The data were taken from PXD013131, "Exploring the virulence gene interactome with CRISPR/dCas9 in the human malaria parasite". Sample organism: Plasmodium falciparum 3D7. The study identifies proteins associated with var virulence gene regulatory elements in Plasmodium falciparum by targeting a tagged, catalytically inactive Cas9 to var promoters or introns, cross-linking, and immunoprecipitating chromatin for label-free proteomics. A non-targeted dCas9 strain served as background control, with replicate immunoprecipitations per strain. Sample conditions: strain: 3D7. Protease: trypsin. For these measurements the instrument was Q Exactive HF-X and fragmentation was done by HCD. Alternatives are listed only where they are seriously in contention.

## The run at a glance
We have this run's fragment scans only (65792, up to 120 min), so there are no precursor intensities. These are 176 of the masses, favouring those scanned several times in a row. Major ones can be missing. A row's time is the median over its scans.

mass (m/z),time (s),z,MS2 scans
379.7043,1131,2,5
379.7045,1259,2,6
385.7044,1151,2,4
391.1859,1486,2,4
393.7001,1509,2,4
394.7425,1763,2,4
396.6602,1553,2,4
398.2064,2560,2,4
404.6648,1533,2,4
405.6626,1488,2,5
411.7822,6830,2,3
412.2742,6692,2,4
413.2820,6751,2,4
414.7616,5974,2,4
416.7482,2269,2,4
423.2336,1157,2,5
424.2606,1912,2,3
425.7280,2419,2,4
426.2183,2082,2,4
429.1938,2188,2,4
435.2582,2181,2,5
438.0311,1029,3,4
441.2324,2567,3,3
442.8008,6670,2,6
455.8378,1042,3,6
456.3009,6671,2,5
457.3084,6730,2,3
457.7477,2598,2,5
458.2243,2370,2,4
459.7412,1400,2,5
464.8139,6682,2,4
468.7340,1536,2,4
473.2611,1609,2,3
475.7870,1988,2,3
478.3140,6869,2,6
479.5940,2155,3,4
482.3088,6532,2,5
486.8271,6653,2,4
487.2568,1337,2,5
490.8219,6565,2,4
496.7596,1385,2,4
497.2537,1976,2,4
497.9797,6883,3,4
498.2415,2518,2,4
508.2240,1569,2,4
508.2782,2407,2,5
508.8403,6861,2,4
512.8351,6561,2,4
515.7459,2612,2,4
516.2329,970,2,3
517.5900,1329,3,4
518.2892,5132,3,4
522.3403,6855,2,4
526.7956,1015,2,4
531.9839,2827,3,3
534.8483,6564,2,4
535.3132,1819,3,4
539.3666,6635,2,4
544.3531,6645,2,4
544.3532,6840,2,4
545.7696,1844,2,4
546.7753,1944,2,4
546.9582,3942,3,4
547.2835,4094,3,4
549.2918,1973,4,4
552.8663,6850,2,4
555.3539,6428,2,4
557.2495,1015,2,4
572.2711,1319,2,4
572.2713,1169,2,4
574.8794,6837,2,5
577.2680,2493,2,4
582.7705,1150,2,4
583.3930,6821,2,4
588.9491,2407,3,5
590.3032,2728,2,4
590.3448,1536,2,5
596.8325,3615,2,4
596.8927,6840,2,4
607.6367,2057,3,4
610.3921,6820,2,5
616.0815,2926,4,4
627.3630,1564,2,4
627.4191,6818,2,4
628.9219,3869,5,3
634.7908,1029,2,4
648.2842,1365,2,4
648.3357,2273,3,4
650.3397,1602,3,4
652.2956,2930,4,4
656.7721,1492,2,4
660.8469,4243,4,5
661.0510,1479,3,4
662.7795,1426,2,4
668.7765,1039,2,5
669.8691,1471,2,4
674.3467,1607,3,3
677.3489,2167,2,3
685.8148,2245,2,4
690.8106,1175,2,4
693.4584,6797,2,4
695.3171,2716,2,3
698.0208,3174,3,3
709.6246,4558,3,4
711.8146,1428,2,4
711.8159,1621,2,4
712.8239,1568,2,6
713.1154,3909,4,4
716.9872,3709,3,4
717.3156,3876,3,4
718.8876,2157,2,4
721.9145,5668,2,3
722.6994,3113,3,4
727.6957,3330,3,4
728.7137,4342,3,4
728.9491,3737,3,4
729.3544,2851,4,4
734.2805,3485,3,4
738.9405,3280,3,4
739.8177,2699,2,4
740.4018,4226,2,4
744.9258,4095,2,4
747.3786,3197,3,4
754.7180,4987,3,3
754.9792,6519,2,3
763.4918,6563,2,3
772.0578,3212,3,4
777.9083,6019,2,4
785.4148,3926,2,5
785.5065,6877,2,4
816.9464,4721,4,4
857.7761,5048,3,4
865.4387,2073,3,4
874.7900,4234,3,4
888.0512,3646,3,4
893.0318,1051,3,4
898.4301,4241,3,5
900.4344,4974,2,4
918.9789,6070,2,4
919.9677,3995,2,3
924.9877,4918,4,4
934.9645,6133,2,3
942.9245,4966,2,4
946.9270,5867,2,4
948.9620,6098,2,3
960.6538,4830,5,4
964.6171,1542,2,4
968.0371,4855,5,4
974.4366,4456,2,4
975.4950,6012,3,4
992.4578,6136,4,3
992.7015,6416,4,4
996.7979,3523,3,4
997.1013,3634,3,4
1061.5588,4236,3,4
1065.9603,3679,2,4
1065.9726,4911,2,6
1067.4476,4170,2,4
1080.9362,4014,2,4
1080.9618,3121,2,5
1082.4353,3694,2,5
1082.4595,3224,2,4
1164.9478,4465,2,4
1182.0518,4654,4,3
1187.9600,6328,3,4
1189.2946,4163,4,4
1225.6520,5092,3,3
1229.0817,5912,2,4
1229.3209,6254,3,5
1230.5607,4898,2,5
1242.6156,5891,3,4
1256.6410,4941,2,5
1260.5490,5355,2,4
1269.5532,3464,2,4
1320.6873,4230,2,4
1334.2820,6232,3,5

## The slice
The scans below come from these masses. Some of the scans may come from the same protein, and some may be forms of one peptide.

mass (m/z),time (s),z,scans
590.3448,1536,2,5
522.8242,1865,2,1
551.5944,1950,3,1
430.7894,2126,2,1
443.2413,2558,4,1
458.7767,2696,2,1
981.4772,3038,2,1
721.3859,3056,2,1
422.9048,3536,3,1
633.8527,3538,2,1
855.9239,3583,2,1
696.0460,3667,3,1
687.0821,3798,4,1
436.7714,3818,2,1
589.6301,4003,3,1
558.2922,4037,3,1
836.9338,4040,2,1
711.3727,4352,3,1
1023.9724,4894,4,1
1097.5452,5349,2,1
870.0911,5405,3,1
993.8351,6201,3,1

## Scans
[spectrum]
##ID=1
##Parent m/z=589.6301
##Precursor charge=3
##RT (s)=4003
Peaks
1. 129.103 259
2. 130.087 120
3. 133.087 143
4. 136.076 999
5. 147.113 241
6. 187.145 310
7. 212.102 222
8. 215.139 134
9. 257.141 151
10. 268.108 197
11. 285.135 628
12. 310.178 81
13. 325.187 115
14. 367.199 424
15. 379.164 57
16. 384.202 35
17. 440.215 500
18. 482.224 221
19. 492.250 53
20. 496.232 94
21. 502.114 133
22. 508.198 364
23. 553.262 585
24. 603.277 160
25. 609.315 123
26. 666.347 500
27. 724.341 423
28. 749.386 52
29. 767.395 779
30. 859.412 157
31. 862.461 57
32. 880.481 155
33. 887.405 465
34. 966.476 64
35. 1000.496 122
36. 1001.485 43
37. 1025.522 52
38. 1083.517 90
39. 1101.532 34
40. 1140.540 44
Best hit: FHPNIDYLTLADGYK
Confidence in the match: 0.99
Peak identities:
129.103: y_1-H2O
130.087: y_1-NH3
136.076: immonium Y
147.113: y_1
187.145: int(LT-CO)
212.102: int(PN)
215.139: int(LT)
257.141: a_2
285.135: b_2
310.178: y_2
325.187: int(PNI)
367.199: y_3
384.202: y_7 2+
440.215: int(PNID)
482.224: y_4
496.232: b_4
553.262: y_5
603.277: int(PNIDY)
609.315: b_5
666.347: y_6
724.341: b_6
749.386: y_7-H2O
767.395: y_7
859.412: a_7
862.461: y_8-H2O
880.481: y_8
887.405: b_7
1000.496: b_8
1101.532: b_9

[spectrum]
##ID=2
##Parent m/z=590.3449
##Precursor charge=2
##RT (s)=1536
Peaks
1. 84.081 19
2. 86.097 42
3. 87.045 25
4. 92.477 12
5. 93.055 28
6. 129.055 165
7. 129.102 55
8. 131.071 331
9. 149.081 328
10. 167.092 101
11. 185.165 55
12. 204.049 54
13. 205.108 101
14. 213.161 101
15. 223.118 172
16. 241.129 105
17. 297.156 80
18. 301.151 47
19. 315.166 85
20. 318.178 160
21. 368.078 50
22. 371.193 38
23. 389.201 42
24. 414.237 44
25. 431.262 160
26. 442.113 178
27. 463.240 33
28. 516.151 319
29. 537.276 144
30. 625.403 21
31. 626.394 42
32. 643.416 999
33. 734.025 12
Best hit: no reliable match

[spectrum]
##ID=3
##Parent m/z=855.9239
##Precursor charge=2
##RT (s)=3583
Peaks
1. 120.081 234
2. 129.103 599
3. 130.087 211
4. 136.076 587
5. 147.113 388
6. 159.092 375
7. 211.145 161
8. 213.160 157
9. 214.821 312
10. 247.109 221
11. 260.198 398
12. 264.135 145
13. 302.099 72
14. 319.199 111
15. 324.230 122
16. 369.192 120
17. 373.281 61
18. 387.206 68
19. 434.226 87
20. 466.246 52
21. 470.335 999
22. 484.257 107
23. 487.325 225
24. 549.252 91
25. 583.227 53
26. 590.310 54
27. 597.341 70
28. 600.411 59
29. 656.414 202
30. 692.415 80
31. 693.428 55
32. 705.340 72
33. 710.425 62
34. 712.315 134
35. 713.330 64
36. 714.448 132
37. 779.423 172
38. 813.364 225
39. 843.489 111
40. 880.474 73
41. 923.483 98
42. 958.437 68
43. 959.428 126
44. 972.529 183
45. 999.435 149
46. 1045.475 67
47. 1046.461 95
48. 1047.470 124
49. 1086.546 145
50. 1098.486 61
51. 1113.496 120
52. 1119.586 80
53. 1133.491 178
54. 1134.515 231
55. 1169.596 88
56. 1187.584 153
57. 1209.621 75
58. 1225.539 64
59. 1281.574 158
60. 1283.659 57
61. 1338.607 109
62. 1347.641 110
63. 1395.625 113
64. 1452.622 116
Best hit: YSLNNM[+15.9949]EENINILK
Confidence in the match: 0.99
Peak identities:
129.103: y_1-H2O
130.087: y_1-NH3
136.076: immonium Y
147.113: y_1
260.198: y_2
373.281: y_3
487.325: y_4
600.411: y_5
714.448: y_6
843.489: y_7
972.529: y_8
1119.586: y_9
1283.659: y_11-CH4SO
1347.641: y_11

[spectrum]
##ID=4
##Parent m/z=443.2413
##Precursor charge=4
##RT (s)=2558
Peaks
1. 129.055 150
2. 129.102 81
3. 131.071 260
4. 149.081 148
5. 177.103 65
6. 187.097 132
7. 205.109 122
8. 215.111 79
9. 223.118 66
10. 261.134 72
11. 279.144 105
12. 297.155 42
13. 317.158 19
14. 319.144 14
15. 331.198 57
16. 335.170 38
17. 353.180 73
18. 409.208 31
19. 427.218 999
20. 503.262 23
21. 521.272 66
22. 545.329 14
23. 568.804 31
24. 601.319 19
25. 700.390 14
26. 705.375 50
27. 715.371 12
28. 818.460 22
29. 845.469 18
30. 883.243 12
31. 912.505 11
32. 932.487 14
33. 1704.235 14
Best hit: KTFSGIGFNLTEKEAK
Confidence in the match: 0.90
Peak identities:
129.102: y_1-H2O
261.134: b_5 2+
503.262: b_5-H2O
521.272: b_5
568.804: y_10 2+
705.375: y_6
818.460: y_7
932.487: y_8

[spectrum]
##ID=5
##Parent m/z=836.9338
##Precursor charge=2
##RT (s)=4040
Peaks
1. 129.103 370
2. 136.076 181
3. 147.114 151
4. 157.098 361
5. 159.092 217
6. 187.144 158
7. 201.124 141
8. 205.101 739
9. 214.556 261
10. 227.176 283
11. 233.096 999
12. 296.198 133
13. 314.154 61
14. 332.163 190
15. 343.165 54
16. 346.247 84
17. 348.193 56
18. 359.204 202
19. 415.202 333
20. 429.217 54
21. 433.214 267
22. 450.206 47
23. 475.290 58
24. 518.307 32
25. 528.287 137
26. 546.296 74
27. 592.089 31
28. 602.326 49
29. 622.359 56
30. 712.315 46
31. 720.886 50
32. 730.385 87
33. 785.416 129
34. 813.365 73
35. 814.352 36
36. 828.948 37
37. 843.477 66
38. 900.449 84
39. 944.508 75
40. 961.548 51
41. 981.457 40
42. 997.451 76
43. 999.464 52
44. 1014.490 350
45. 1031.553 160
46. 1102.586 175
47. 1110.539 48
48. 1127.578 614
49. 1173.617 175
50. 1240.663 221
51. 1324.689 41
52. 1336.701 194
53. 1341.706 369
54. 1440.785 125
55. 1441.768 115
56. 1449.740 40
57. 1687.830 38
Best hit: TMVTIINDYFEAKK
Confidence in the match: 0.99
Peak identities:
129.103: y_1-H2O
136.076: immonium Y
147.114: y_1
201.124: int(VT)
205.101: a_2
227.176: int(II)
233.096: b_2
314.154: b_3-H2O
332.163: b_3
343.165: int(IND)
346.247: y_3
415.202: b_4-H2O
433.214: b_4
475.290: y_4
528.287: b_5-H2O
546.296: b_5
622.359: y_5
720.886: y_12 2+
785.416: y_6
900.449: y_7
1014.490: y_8
1127.578: y_9
1240.663: y_10
1324.689: y_11-NH3
1341.706: y_11
1440.785: y_12

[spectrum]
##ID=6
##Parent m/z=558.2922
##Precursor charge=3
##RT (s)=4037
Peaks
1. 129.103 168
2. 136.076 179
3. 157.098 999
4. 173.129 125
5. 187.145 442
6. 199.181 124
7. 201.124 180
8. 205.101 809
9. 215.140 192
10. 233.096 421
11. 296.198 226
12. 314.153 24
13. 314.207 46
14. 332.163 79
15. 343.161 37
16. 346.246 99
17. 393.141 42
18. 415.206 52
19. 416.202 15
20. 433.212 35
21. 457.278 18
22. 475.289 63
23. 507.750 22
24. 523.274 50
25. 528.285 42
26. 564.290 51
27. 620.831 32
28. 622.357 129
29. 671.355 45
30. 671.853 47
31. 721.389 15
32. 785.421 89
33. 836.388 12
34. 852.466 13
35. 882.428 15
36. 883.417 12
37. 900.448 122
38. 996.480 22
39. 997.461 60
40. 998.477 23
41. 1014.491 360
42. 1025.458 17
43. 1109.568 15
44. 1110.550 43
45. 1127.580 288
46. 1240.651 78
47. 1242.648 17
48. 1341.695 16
Same neutral mass as scan 5, in a different charge state and at about the same time. The peaks in common include that scan's y_4, y_5, y_6, y_7, y_8, y_9, y_10 and y_11.
Best hit: TMVTIINDYFEAKK
Confidence in the match: 0.99
Peak identities:
129.103: y_1-H2O
136.076: immonium Y
173.129: int(VT-CO)
187.145: int(TI-CO)
201.124: int(VT)
205.101: a_2
215.140: int(TI)
233.096: b_2
296.198: int(VTI-H2O)
314.153: b_3-H2O
314.207: int(VTI)
332.163: b_3
343.161: int(IND)
346.246: y_3
393.141: int(NDY)
415.206: b_4-H2O
433.212: b_4
457.278: y_4-H2O
475.289: y_4
507.750: y_8 2+
528.285: b_5-H2O
564.290: y_9 2+
620.831: y_10 2+
622.357: y_5
671.355: y_11 2+
671.853: y_11 2+ iso1
785.421: y_6
883.417: y_7-NH3
900.448: y_7
996.480: y_8-H2O
997.461: y_8-NH3
1014.491: y_8
1109.568: y_9-H2O
1110.550: y_9-NH3
1127.580: y_9
1240.651: y_10
1341.695: y_11

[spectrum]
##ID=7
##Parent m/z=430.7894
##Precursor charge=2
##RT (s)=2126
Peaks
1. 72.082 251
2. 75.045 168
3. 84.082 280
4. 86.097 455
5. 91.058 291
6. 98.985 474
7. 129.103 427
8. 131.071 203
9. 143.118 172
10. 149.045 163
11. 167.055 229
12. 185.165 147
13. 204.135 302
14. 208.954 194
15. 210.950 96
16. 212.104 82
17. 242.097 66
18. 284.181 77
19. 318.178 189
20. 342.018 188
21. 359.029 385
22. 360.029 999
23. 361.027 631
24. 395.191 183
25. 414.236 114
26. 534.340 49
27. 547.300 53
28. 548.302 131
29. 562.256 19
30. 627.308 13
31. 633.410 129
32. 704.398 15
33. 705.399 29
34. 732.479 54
Best hit: KVVFVIR
Confidence in the match: 0.80
Peak identities:
72.082: immonium V
84.082: immonium K-NH3
86.097: immonium L/I
534.340: y_4
633.410: y_5
732.479: y_6

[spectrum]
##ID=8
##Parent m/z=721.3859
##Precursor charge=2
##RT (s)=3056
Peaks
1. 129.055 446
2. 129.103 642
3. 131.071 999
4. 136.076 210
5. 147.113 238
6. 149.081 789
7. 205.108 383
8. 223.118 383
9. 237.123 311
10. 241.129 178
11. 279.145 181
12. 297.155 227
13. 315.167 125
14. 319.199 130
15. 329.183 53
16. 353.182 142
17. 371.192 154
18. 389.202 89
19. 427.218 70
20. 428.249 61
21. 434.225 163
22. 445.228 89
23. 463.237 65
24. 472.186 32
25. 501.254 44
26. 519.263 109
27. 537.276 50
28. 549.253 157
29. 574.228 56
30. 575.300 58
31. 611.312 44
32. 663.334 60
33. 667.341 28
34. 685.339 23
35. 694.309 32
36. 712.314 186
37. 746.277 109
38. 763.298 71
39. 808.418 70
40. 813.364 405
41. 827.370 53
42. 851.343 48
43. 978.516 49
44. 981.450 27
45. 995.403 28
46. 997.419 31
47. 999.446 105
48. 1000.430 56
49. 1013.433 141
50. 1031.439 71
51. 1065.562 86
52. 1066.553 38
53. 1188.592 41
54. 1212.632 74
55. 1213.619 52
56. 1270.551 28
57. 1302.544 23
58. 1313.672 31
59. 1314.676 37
Best hit: KTFSGIGFNLTEK
Confidence in the match: 0.90
Peak identities:
129.103: y_1-H2O
147.113: y_1
575.300: b_11-NH3 2+
808.418: y_7
978.516: y_9
1065.562: b_10
1212.632: y_11
1313.672: y_12
1314.676: y_12 iso1

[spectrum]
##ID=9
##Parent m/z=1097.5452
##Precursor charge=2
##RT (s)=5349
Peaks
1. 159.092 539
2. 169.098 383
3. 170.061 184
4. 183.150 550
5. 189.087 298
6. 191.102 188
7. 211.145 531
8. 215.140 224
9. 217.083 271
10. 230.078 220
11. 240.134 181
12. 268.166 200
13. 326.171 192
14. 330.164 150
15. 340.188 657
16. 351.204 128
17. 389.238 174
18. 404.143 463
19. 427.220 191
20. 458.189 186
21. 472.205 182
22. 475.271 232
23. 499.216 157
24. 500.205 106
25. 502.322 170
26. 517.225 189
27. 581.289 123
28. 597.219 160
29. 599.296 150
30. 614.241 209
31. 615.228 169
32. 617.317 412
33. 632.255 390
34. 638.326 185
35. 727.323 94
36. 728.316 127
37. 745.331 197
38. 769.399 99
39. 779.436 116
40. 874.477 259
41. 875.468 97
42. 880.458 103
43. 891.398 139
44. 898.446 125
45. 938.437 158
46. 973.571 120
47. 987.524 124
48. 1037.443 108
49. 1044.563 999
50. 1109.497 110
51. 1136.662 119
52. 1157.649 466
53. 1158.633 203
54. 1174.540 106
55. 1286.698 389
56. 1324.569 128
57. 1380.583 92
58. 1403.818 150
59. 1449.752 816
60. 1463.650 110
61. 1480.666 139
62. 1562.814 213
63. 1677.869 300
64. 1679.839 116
Best hit: SSNDLDIYEIGLNEELLEK
Confidence in the match: 0.99
Peak identities:
389.238: y_3
404.143: b_4
458.189: int(NDLD)
499.216: b_5-H2O
500.205: b_5-NH3
502.322: y_4
517.225: b_5
614.241: b_6-H2O
615.228: b_6-NH3
632.255: b_6
727.323: b_7-H2O
728.316: b_7-NH3
745.331: b_7
987.524: y_8
1037.443: b_9
1044.563: y_9
1157.649: y_10
1286.698: y_11
1449.752: y_12
1562.814: y_13
1677.869: y_14

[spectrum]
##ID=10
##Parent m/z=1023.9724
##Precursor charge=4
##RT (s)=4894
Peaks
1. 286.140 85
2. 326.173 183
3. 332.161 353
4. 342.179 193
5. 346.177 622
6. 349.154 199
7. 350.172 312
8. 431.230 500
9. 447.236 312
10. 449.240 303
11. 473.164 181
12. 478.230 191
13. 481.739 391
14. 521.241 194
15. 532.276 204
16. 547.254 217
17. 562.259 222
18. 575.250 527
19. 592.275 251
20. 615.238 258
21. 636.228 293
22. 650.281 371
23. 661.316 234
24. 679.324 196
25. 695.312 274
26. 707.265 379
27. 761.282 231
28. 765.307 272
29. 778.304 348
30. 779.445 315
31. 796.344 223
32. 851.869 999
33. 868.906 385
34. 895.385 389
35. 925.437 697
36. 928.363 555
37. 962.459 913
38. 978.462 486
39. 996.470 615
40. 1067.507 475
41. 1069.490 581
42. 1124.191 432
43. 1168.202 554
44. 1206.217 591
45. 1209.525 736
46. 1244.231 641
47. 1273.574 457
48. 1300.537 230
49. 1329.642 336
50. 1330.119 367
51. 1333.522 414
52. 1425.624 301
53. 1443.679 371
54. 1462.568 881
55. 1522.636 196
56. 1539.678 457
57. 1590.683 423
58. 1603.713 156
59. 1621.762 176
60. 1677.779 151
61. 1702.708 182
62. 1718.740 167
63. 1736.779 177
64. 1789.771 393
Best hit: YSLNNMEENINILKNEGDLVAQKEEFEYDENMEK
Confidence in the match: 0.90
Peak identities:
286.140: int(GDL)
342.179: int(LNN)
346.177: b_3-H2O
478.230: b_4
521.241: y_4
575.250: b_5-NH3
592.275: b_5
650.281: y_5
765.307: y_6
895.385: y_14 2+
928.363: y_7
962.459: y_24 3+
1124.191: y_28 3+
1333.522: y_10
1462.568: y_11
1590.683: y_12
1718.740: y_13
1789.771: y_14

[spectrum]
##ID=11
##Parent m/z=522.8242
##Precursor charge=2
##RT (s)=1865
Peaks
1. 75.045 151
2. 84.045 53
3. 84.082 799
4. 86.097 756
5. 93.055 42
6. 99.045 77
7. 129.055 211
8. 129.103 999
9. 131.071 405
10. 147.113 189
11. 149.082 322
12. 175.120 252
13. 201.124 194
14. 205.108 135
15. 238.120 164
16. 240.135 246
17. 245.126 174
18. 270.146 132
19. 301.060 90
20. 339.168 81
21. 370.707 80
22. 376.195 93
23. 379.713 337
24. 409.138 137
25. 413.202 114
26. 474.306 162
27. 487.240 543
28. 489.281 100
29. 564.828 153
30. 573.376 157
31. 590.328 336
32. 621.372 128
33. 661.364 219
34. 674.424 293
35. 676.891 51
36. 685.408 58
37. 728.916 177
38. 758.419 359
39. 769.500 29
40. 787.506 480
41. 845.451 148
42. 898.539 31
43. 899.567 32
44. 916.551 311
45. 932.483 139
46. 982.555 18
Best hit: KELTVIVSR
Confidence in the match: 0.99
Peak identities:
84.045: immonium E-H2O
84.082: immonium K-NH3
86.097: immonium L/I
175.120: y_1
240.135: b_2-H2O
245.126: y_2-NH3
474.306: y_4
573.376: y_5
674.424: y_6
769.500: y_7-H2O
787.506: y_7
898.539: y_8-H2O
916.551: y_8

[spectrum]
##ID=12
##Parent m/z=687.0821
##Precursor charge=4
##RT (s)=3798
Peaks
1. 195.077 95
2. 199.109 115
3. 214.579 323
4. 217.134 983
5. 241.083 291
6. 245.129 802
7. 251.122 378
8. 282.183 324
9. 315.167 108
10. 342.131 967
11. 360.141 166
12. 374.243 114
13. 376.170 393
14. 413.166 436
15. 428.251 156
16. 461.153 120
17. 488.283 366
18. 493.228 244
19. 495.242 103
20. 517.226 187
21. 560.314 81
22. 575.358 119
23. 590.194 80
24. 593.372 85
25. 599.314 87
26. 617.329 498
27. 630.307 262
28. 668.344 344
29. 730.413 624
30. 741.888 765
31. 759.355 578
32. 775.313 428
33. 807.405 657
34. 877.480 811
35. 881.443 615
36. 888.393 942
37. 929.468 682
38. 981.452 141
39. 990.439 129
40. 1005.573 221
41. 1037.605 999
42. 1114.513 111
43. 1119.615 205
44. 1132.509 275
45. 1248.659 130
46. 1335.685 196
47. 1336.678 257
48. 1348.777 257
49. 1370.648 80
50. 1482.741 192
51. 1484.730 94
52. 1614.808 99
Best hit: IGKESDEEPFMFSENKFLENQVK
Confidence in the match: 0.99
Peak identities:
217.134: int(PF-CO)
245.129: int(PF)
282.183: b_3-NH3
315.167: int(GKE)
374.243: y_3
376.170: int(PFM)
428.251: b_4
461.153: int(ESDE)
488.283: y_4
493.228: b_9 2+
560.314: y_9 2+
599.314: y_5-H2O
617.329: y_5
630.307: b_6
668.344: y_11 2+
730.413: y_6
741.888: y_12 2+
759.355: b_7
807.405: y_13 2+
877.480: y_7
888.393: b_8
929.468: y_15 2+
1005.573: y_8
1114.513: b_10-H2O
1119.615: y_9
1132.509: b_10
1248.659: y_10
1335.685: y_11
1336.678: y_11 iso1
1482.741: y_12

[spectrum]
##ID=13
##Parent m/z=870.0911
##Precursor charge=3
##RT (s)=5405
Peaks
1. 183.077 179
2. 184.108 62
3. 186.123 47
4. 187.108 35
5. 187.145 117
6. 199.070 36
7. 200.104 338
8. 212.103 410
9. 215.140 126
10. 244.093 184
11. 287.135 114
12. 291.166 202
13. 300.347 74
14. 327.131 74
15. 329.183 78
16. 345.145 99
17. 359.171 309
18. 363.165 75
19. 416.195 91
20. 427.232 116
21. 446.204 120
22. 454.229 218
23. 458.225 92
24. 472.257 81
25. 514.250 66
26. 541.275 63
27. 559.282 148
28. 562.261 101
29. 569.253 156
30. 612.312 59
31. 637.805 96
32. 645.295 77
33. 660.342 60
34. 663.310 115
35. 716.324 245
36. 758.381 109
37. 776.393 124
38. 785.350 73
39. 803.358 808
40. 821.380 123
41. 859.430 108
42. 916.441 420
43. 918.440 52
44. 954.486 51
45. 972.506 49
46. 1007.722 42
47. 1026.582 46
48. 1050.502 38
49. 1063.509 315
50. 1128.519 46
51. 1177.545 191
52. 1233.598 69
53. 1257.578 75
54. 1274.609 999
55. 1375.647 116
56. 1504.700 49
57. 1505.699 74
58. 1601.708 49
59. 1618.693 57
Best hit: AQSFQTITLNETPNFISFDYSGK
Confidence in the match: 0.99
Peak identities:
183.077: b_2-NH3
184.108: int(PN-CO)
186.123: y_2-H2O
187.108: y_2-NH3
187.145: int(TI-CO)
200.104: b_2
212.103: int(PN)
215.140: int(TI)
244.093: int(NE)
287.135: b_3
291.166: y_3
329.183: int(TLN)
359.171: int(PNF)
363.165: int(QSF)
416.195: b_4-H2O
454.229: y_4
458.225: int(TLNE)
472.257: int(PNFI)
562.261: b_5
569.253: y_5
637.805: y_11 2+
645.295: b_6-H2O
663.310: b_6
716.324: y_6
758.381: b_7-H2O
776.393: b_7
785.350: y_7-H2O
803.358: y_7
859.430: b_8-H2O
916.441: y_8
972.506: b_9-H2O
1063.509: y_9
1177.545: y_10
1233.598: b_11
1257.578: y_11-NH3
1274.609: y_11
1375.647: y_12
1504.700: y_13
1505.699: y_13 iso1
1601.708: y_14-NH3

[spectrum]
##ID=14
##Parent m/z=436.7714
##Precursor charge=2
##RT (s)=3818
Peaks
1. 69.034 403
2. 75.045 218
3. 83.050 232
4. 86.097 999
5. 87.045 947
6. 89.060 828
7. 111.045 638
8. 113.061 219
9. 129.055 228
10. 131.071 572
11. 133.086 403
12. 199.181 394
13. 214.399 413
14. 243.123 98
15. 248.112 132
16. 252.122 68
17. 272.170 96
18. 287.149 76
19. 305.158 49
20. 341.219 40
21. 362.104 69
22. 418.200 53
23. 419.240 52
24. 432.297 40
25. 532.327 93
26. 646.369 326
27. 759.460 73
Best hit: LLNLFPR
Confidence in the match: 0.90
Not ruled out: LLINFPR (0.10)
The fragments do not clearly separate these candidates.
Peak identities (first sequence):
86.097: immonium L/I
199.181: a_2
272.170: y_2
341.219: b_3
419.240: y_3
532.327: y_4
646.369: y_5
759.460: y_6

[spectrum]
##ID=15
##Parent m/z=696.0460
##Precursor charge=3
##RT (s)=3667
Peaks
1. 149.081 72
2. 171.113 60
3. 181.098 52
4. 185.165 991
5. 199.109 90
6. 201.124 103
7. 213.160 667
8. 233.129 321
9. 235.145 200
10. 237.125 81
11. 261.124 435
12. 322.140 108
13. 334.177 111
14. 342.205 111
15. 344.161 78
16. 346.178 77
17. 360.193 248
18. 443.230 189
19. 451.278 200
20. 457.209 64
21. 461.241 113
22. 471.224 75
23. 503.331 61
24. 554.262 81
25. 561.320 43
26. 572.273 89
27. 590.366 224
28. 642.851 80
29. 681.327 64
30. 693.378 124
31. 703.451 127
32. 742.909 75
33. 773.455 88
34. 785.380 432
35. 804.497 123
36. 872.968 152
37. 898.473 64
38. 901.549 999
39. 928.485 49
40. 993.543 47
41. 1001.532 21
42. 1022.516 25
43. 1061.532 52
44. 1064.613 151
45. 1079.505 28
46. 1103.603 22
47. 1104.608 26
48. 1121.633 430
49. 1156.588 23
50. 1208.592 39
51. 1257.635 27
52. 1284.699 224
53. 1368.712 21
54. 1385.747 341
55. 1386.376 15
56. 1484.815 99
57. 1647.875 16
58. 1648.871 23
Best hit: IVEPYVTYGYPTLSTVRK
Confidence in the match: 0.99
Peak identities:
171.113: int(PT-CO)
181.098: int(PT-H2O)
185.165: a_2
199.109: int(PT)
201.124: int(VT)
213.160: b_2
233.129: int(PY-CO)
261.124: int(PY)
322.140: int(TYG)
342.205: b_3
360.193: int(PYV)
451.278: y_8 2+
461.241: int(PYVT)
503.331: y_4
561.320: y_10 2+
590.366: y_5
642.851: y_11 2+
681.327: int(PYVTYG)
693.378: y_12 2+
703.451: y_6
742.909: y_13 2+
804.497: y_7
872.968: y_15 2+
901.549: y_8
928.485: y_16-H2O 2+
1022.516: b_9
1064.613: y_9
1104.608: y_10-NH3
1121.633: y_10
1284.699: y_11
1368.712: y_12-NH3
1385.747: y_12
1484.815: y_13
1647.875: y_14
1648.871: y_14 iso1

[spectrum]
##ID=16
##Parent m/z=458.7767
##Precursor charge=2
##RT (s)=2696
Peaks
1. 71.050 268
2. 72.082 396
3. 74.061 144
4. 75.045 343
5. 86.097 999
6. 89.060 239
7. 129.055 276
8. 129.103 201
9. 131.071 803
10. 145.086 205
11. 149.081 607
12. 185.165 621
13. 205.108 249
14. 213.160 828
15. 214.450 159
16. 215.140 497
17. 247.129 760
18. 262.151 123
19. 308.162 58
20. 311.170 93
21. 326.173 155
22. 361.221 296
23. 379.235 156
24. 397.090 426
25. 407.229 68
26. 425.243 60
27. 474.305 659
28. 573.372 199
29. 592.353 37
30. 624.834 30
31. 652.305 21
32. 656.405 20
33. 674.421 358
Compared with scan 11, the neutral mass is about 128.10 Da lighter. The peaks in common include scan 11's y_4, y_5 and y_6.
Best hit: ELTVIVSR
Confidence in the match: 0.99
Peak identities:
72.082: immonium V
74.061: immonium T
86.097: immonium L/I
215.140: a_2
262.151: y_2
326.173: b_3-H2O
361.221: y_3
425.243: b_4-H2O
474.305: y_4
573.372: y_5
656.405: y_6-H2O
674.421: y_6

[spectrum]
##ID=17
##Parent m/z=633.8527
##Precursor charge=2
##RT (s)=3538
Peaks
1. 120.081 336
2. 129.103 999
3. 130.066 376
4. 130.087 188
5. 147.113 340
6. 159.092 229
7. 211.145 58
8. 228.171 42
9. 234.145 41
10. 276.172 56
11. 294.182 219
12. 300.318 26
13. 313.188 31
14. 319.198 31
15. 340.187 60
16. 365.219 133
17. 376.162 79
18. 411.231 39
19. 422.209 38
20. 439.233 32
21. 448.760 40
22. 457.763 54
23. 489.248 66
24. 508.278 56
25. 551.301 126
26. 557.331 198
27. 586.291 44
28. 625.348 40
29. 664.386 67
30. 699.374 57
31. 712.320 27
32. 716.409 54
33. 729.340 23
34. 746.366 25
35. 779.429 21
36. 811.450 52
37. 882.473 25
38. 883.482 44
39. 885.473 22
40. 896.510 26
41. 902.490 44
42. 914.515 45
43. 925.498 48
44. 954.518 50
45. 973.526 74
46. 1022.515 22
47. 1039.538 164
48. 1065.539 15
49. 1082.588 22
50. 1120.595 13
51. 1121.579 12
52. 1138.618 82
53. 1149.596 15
Best hit: KVNNFLWAFK
Confidence in the match: 0.99
Peak identities:
120.081: immonium F
129.103: y_1-H2O
130.087: y_1-NH3
147.113: y_1
159.092: immonium W
211.145: b_2-NH3
228.171: b_2
276.172: y_2-H2O
294.182: y_2
365.219: y_3
376.162: int(NNF)
439.233: b_4-NH3
489.248: int(NNFL)
551.301: y_4
625.348: precursor-NH3 2+
664.386: y_5
716.409: b_6
811.450: y_6
885.473: b_7-NH3
902.490: b_7
925.498: y_7
973.526: b_8
1022.515: y_8-NH3
1039.538: y_8
1120.595: b_9
1121.579: y_9-NH3
1138.618: y_9

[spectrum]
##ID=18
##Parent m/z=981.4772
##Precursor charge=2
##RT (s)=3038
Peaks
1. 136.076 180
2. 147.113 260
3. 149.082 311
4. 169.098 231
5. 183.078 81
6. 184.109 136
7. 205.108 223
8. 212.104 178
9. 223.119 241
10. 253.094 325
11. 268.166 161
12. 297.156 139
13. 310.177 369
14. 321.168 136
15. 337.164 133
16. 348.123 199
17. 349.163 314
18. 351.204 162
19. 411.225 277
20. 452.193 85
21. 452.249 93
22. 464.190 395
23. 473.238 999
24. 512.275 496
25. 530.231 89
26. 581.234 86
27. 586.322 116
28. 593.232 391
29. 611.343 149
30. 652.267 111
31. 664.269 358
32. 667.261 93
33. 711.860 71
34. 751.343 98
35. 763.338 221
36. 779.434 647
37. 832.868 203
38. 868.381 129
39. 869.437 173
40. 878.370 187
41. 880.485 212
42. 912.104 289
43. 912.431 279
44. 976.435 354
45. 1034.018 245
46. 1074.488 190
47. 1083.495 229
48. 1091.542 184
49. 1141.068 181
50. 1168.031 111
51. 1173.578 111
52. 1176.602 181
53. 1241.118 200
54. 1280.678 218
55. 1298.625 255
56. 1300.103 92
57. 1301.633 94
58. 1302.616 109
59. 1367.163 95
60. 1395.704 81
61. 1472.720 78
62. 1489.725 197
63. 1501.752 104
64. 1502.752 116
Best hit: TDMLSLQNEESKIPNDK
Confidence in the match: 0.45
Not ruled out: TDMLSIQNEESKIPNDK (0.45)
Mass alone cannot separate the I and L versions.
Peak identities (first sequence):
147.113: y_1
348.123: b_3
473.238: y_4
530.231: b_5-H2O
586.322: y_5
1173.578: y_10
1301.633: y_11
1489.725: b_13
1501.752: y_13
1502.752: y_13 iso1

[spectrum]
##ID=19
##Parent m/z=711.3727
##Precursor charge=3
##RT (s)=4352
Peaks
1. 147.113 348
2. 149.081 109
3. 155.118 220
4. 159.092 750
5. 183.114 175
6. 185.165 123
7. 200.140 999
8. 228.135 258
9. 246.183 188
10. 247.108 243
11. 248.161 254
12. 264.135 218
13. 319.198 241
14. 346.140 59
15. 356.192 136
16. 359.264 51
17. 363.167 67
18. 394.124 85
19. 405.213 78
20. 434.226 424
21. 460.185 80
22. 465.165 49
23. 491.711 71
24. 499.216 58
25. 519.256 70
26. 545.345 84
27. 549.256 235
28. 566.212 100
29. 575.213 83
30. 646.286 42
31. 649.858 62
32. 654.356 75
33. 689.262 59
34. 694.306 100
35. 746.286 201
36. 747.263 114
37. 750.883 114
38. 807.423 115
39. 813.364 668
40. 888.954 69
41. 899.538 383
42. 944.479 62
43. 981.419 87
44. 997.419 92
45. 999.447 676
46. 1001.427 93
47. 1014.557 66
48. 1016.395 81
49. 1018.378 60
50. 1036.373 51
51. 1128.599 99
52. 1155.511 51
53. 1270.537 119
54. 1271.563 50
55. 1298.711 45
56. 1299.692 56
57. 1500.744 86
Best hit: NIQYLSDGLNDPKEWIVK
Confidence in the match: 0.99
Peak identities:
147.113: y_1
159.092: immonium W
200.140: a_2
228.135: b_2
246.183: y_2
356.192: b_3
359.264: y_3
405.213: int(IQY)
519.256: b_4
545.345: y_4
649.858: y_11 2+
654.356: int(PKEWI)
750.883: y_13 2+
807.423: y_14 2+
888.954: y_15 2+
899.538: y_7
944.479: y_16-NH3 2+
1014.557: y_8
1128.599: y_9
1298.711: y_11
1500.744: y_13

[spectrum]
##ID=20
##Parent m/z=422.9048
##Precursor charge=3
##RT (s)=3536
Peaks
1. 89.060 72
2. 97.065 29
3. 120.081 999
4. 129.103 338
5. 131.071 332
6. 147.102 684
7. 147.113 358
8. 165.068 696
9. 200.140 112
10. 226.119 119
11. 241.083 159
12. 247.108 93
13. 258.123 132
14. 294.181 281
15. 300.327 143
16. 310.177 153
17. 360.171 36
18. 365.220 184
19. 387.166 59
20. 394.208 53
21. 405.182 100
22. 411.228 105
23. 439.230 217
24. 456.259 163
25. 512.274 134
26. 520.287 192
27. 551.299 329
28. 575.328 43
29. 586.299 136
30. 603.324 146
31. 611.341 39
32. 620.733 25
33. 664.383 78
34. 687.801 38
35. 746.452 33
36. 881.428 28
The same neutral mass as scan 17, at another charge and at about the same time. Shared peaks include that scan's y_1, y_2, y_3, y_4 and y_5.
Best hit: KVNNFLWAFK
Confidence in the match: 0.99
Peak identities:
120.081: immonium F
129.103: y_1-H2O
147.113: y_1
258.123: int(WA)
294.181: y_2
365.220: y_3
439.230: b_4-NH3
456.259: b_4
551.299: y_4
575.328: a_5
586.299: b_5-NH3
603.324: b_5
664.383: y_5

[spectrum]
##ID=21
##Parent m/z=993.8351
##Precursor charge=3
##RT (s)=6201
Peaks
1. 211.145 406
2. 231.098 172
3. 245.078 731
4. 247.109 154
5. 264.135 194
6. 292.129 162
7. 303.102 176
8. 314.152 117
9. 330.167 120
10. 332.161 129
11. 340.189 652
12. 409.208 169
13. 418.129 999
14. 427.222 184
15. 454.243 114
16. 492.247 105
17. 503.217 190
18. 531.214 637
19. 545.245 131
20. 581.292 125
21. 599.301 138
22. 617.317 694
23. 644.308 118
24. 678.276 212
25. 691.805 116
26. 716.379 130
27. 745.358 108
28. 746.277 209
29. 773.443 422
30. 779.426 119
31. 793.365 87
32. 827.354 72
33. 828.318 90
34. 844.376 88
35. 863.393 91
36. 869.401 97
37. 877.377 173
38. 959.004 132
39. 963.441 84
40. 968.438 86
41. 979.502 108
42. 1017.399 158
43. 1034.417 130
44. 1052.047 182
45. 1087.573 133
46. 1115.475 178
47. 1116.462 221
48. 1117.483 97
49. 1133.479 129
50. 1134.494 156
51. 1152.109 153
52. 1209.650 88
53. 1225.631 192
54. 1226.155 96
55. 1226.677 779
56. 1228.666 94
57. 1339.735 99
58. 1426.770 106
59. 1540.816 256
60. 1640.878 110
Best hit: [+42.0106]-MEDLFQASVNYVNSLPNNKPLSVETK
Confidence in the match: 0.90
Peak identities:
303.102: b_2
330.167: int(VET)
418.129: b_3
503.217: a_4
531.214: b_4
678.276: b_5
773.443: y_7
877.377: b_7
959.004: y_17 2+
1052.047: y_19 2+
1087.573: y_20 2+
1209.650: y_11-NH3
1226.677: y_11
1339.735: y_12
1426.770: y_13
1540.816: y_14

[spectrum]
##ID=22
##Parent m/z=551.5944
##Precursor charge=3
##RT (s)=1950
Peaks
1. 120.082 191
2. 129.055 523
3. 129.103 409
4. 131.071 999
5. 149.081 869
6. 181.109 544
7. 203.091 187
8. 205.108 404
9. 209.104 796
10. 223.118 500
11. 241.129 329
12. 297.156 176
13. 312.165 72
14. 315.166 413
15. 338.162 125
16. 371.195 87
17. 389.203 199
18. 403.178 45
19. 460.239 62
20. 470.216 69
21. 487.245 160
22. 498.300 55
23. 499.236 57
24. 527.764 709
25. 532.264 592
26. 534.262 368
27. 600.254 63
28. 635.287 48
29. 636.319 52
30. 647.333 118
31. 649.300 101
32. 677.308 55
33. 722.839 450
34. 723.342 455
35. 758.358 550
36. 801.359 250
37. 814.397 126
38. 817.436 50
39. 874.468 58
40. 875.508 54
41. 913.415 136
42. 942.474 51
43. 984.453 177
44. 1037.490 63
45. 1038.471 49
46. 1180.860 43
Best hit: HAFNEPRPGDWGNR
Confidence in the match: 0.99
Peak identities:
120.082: immonium F
181.109: a_2
209.104: b_2
338.162: b_3-H2O
470.216: b_4
527.764: y_9 2+
532.264: y_4
649.300: y_11 2+
722.839: y_12 2+
723.342: y_12 2+ iso1
758.358: y_13 2+
801.359: y_7
1037.490: y_9-NH3

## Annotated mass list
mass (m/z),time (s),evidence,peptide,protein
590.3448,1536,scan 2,not assigned,-
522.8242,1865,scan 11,KELTVIVSR,Rhoptry-associated protein 1 (Q8ILZ1)
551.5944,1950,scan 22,HAFNEPRPGDWGNR,"60S ribosomal protein L7, putative (O97250)"
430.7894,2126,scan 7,KVVFVIR (uncertain),"60S ribosomal protein L7, putative (O97250), if the peptide is right"
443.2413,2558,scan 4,KTFSGIGFNLTEKEAK,Rhoptry-associated protein 1 (Q8ILZ1)
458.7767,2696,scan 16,ELTVIVSR,Rhoptry-associated protein 1 (Q8ILZ1)
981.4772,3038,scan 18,TDMLSLQNEESKIPNDK (I or L uncertain),Rhoptry-associated protein 1 (Q8ILZ1)
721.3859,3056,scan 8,KTFSGIGFNLTEK,Rhoptry-associated protein 1 (Q8ILZ1)
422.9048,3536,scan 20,KVNNFLWAFK,"60S ribosomal protein L7, putative (O97250)"
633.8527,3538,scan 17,KVNNFLWAFK,"60S ribosomal protein L7, putative (O97250)"
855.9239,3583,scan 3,YSLNNM[+15.9949]EENINILK,Rhoptry-associated protein 1 (Q8ILZ1)
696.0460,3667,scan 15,IVEPYVTYGYPTLSTVRK,"60S ribosomal protein L7, putative (O97250)"
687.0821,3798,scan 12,IGKESDEEPFMFSENKFLENQVK,Rhoptry-associated protein 1 (Q8ILZ1)
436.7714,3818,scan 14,LLNLFPR,non-specific serine/threonine protein kinase (O77385)
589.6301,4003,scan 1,FHPNIDYLTLADGYK,Rhoptry-associated protein 1 (Q8ILZ1)
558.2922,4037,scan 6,TMVTIINDYFEAKK,Rhoptry-associated protein 1 (Q8ILZ1)
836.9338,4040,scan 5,TMVTIINDYFEAKK,Rhoptry-associated protein 1 (Q8ILZ1)
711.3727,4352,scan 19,NIQYLSDGLNDPKEWIVK,non-specific serine/threonine protein kinase (O77385)
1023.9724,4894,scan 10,YSLNNMEENINILKNEGDLVAQKEEFEYDENMEK,Rhoptry-associated protein 1 (Q8ILZ1)
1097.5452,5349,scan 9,SSNDLDIYEIGLNEELLEK,Pre-mRNA-processing factor 19 (O77325)
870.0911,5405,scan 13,AQSFQTITLNETPNFISFDYSGK,Pre-mRNA-processing factor 19 (O77325)
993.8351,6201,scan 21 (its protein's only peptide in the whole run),[+42.0106]-MEDLFQASVNYVNSLPNNKPLSVETK,Acyl-CoA-binding domain-containing protein 6 (Q8IK24) (rests on one peptide)

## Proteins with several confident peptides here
- Scans 1, 3, 4, 5, 6, 8, 10, 11, 12, 16 and 18: 10 peptides of Rhoptry-associated protein 1 (PF3D7_1410400, Q8ILZ1). These scans cover residues 220-253, 265-287, 319-334, 432-446, 689-711 and 714-730 of its 782 residues.
- Scans 9 and 13: 2 peptides of Pre-mRNA-processing factor 19 (PF3D7_0308600, O77325). These scans cover residues 142-160 and 451-473 of its 532 residues.
- Scans 14 and 19: 2 peptides of non-specific serine/threonine protein kinase (PF3D7_0317200, O77385). These scans cover residues 869-875 and 1361-1378 of its 1553 residues.
- Scans 15, 17, 20 and 22: 3 peptides of 60S ribosomal protein L7, putative (PF3D7_0307200, O97250). These scans cover residues 138-155, 210-219 and 232-245 of its 257 residues. Scan 7 may belong here too.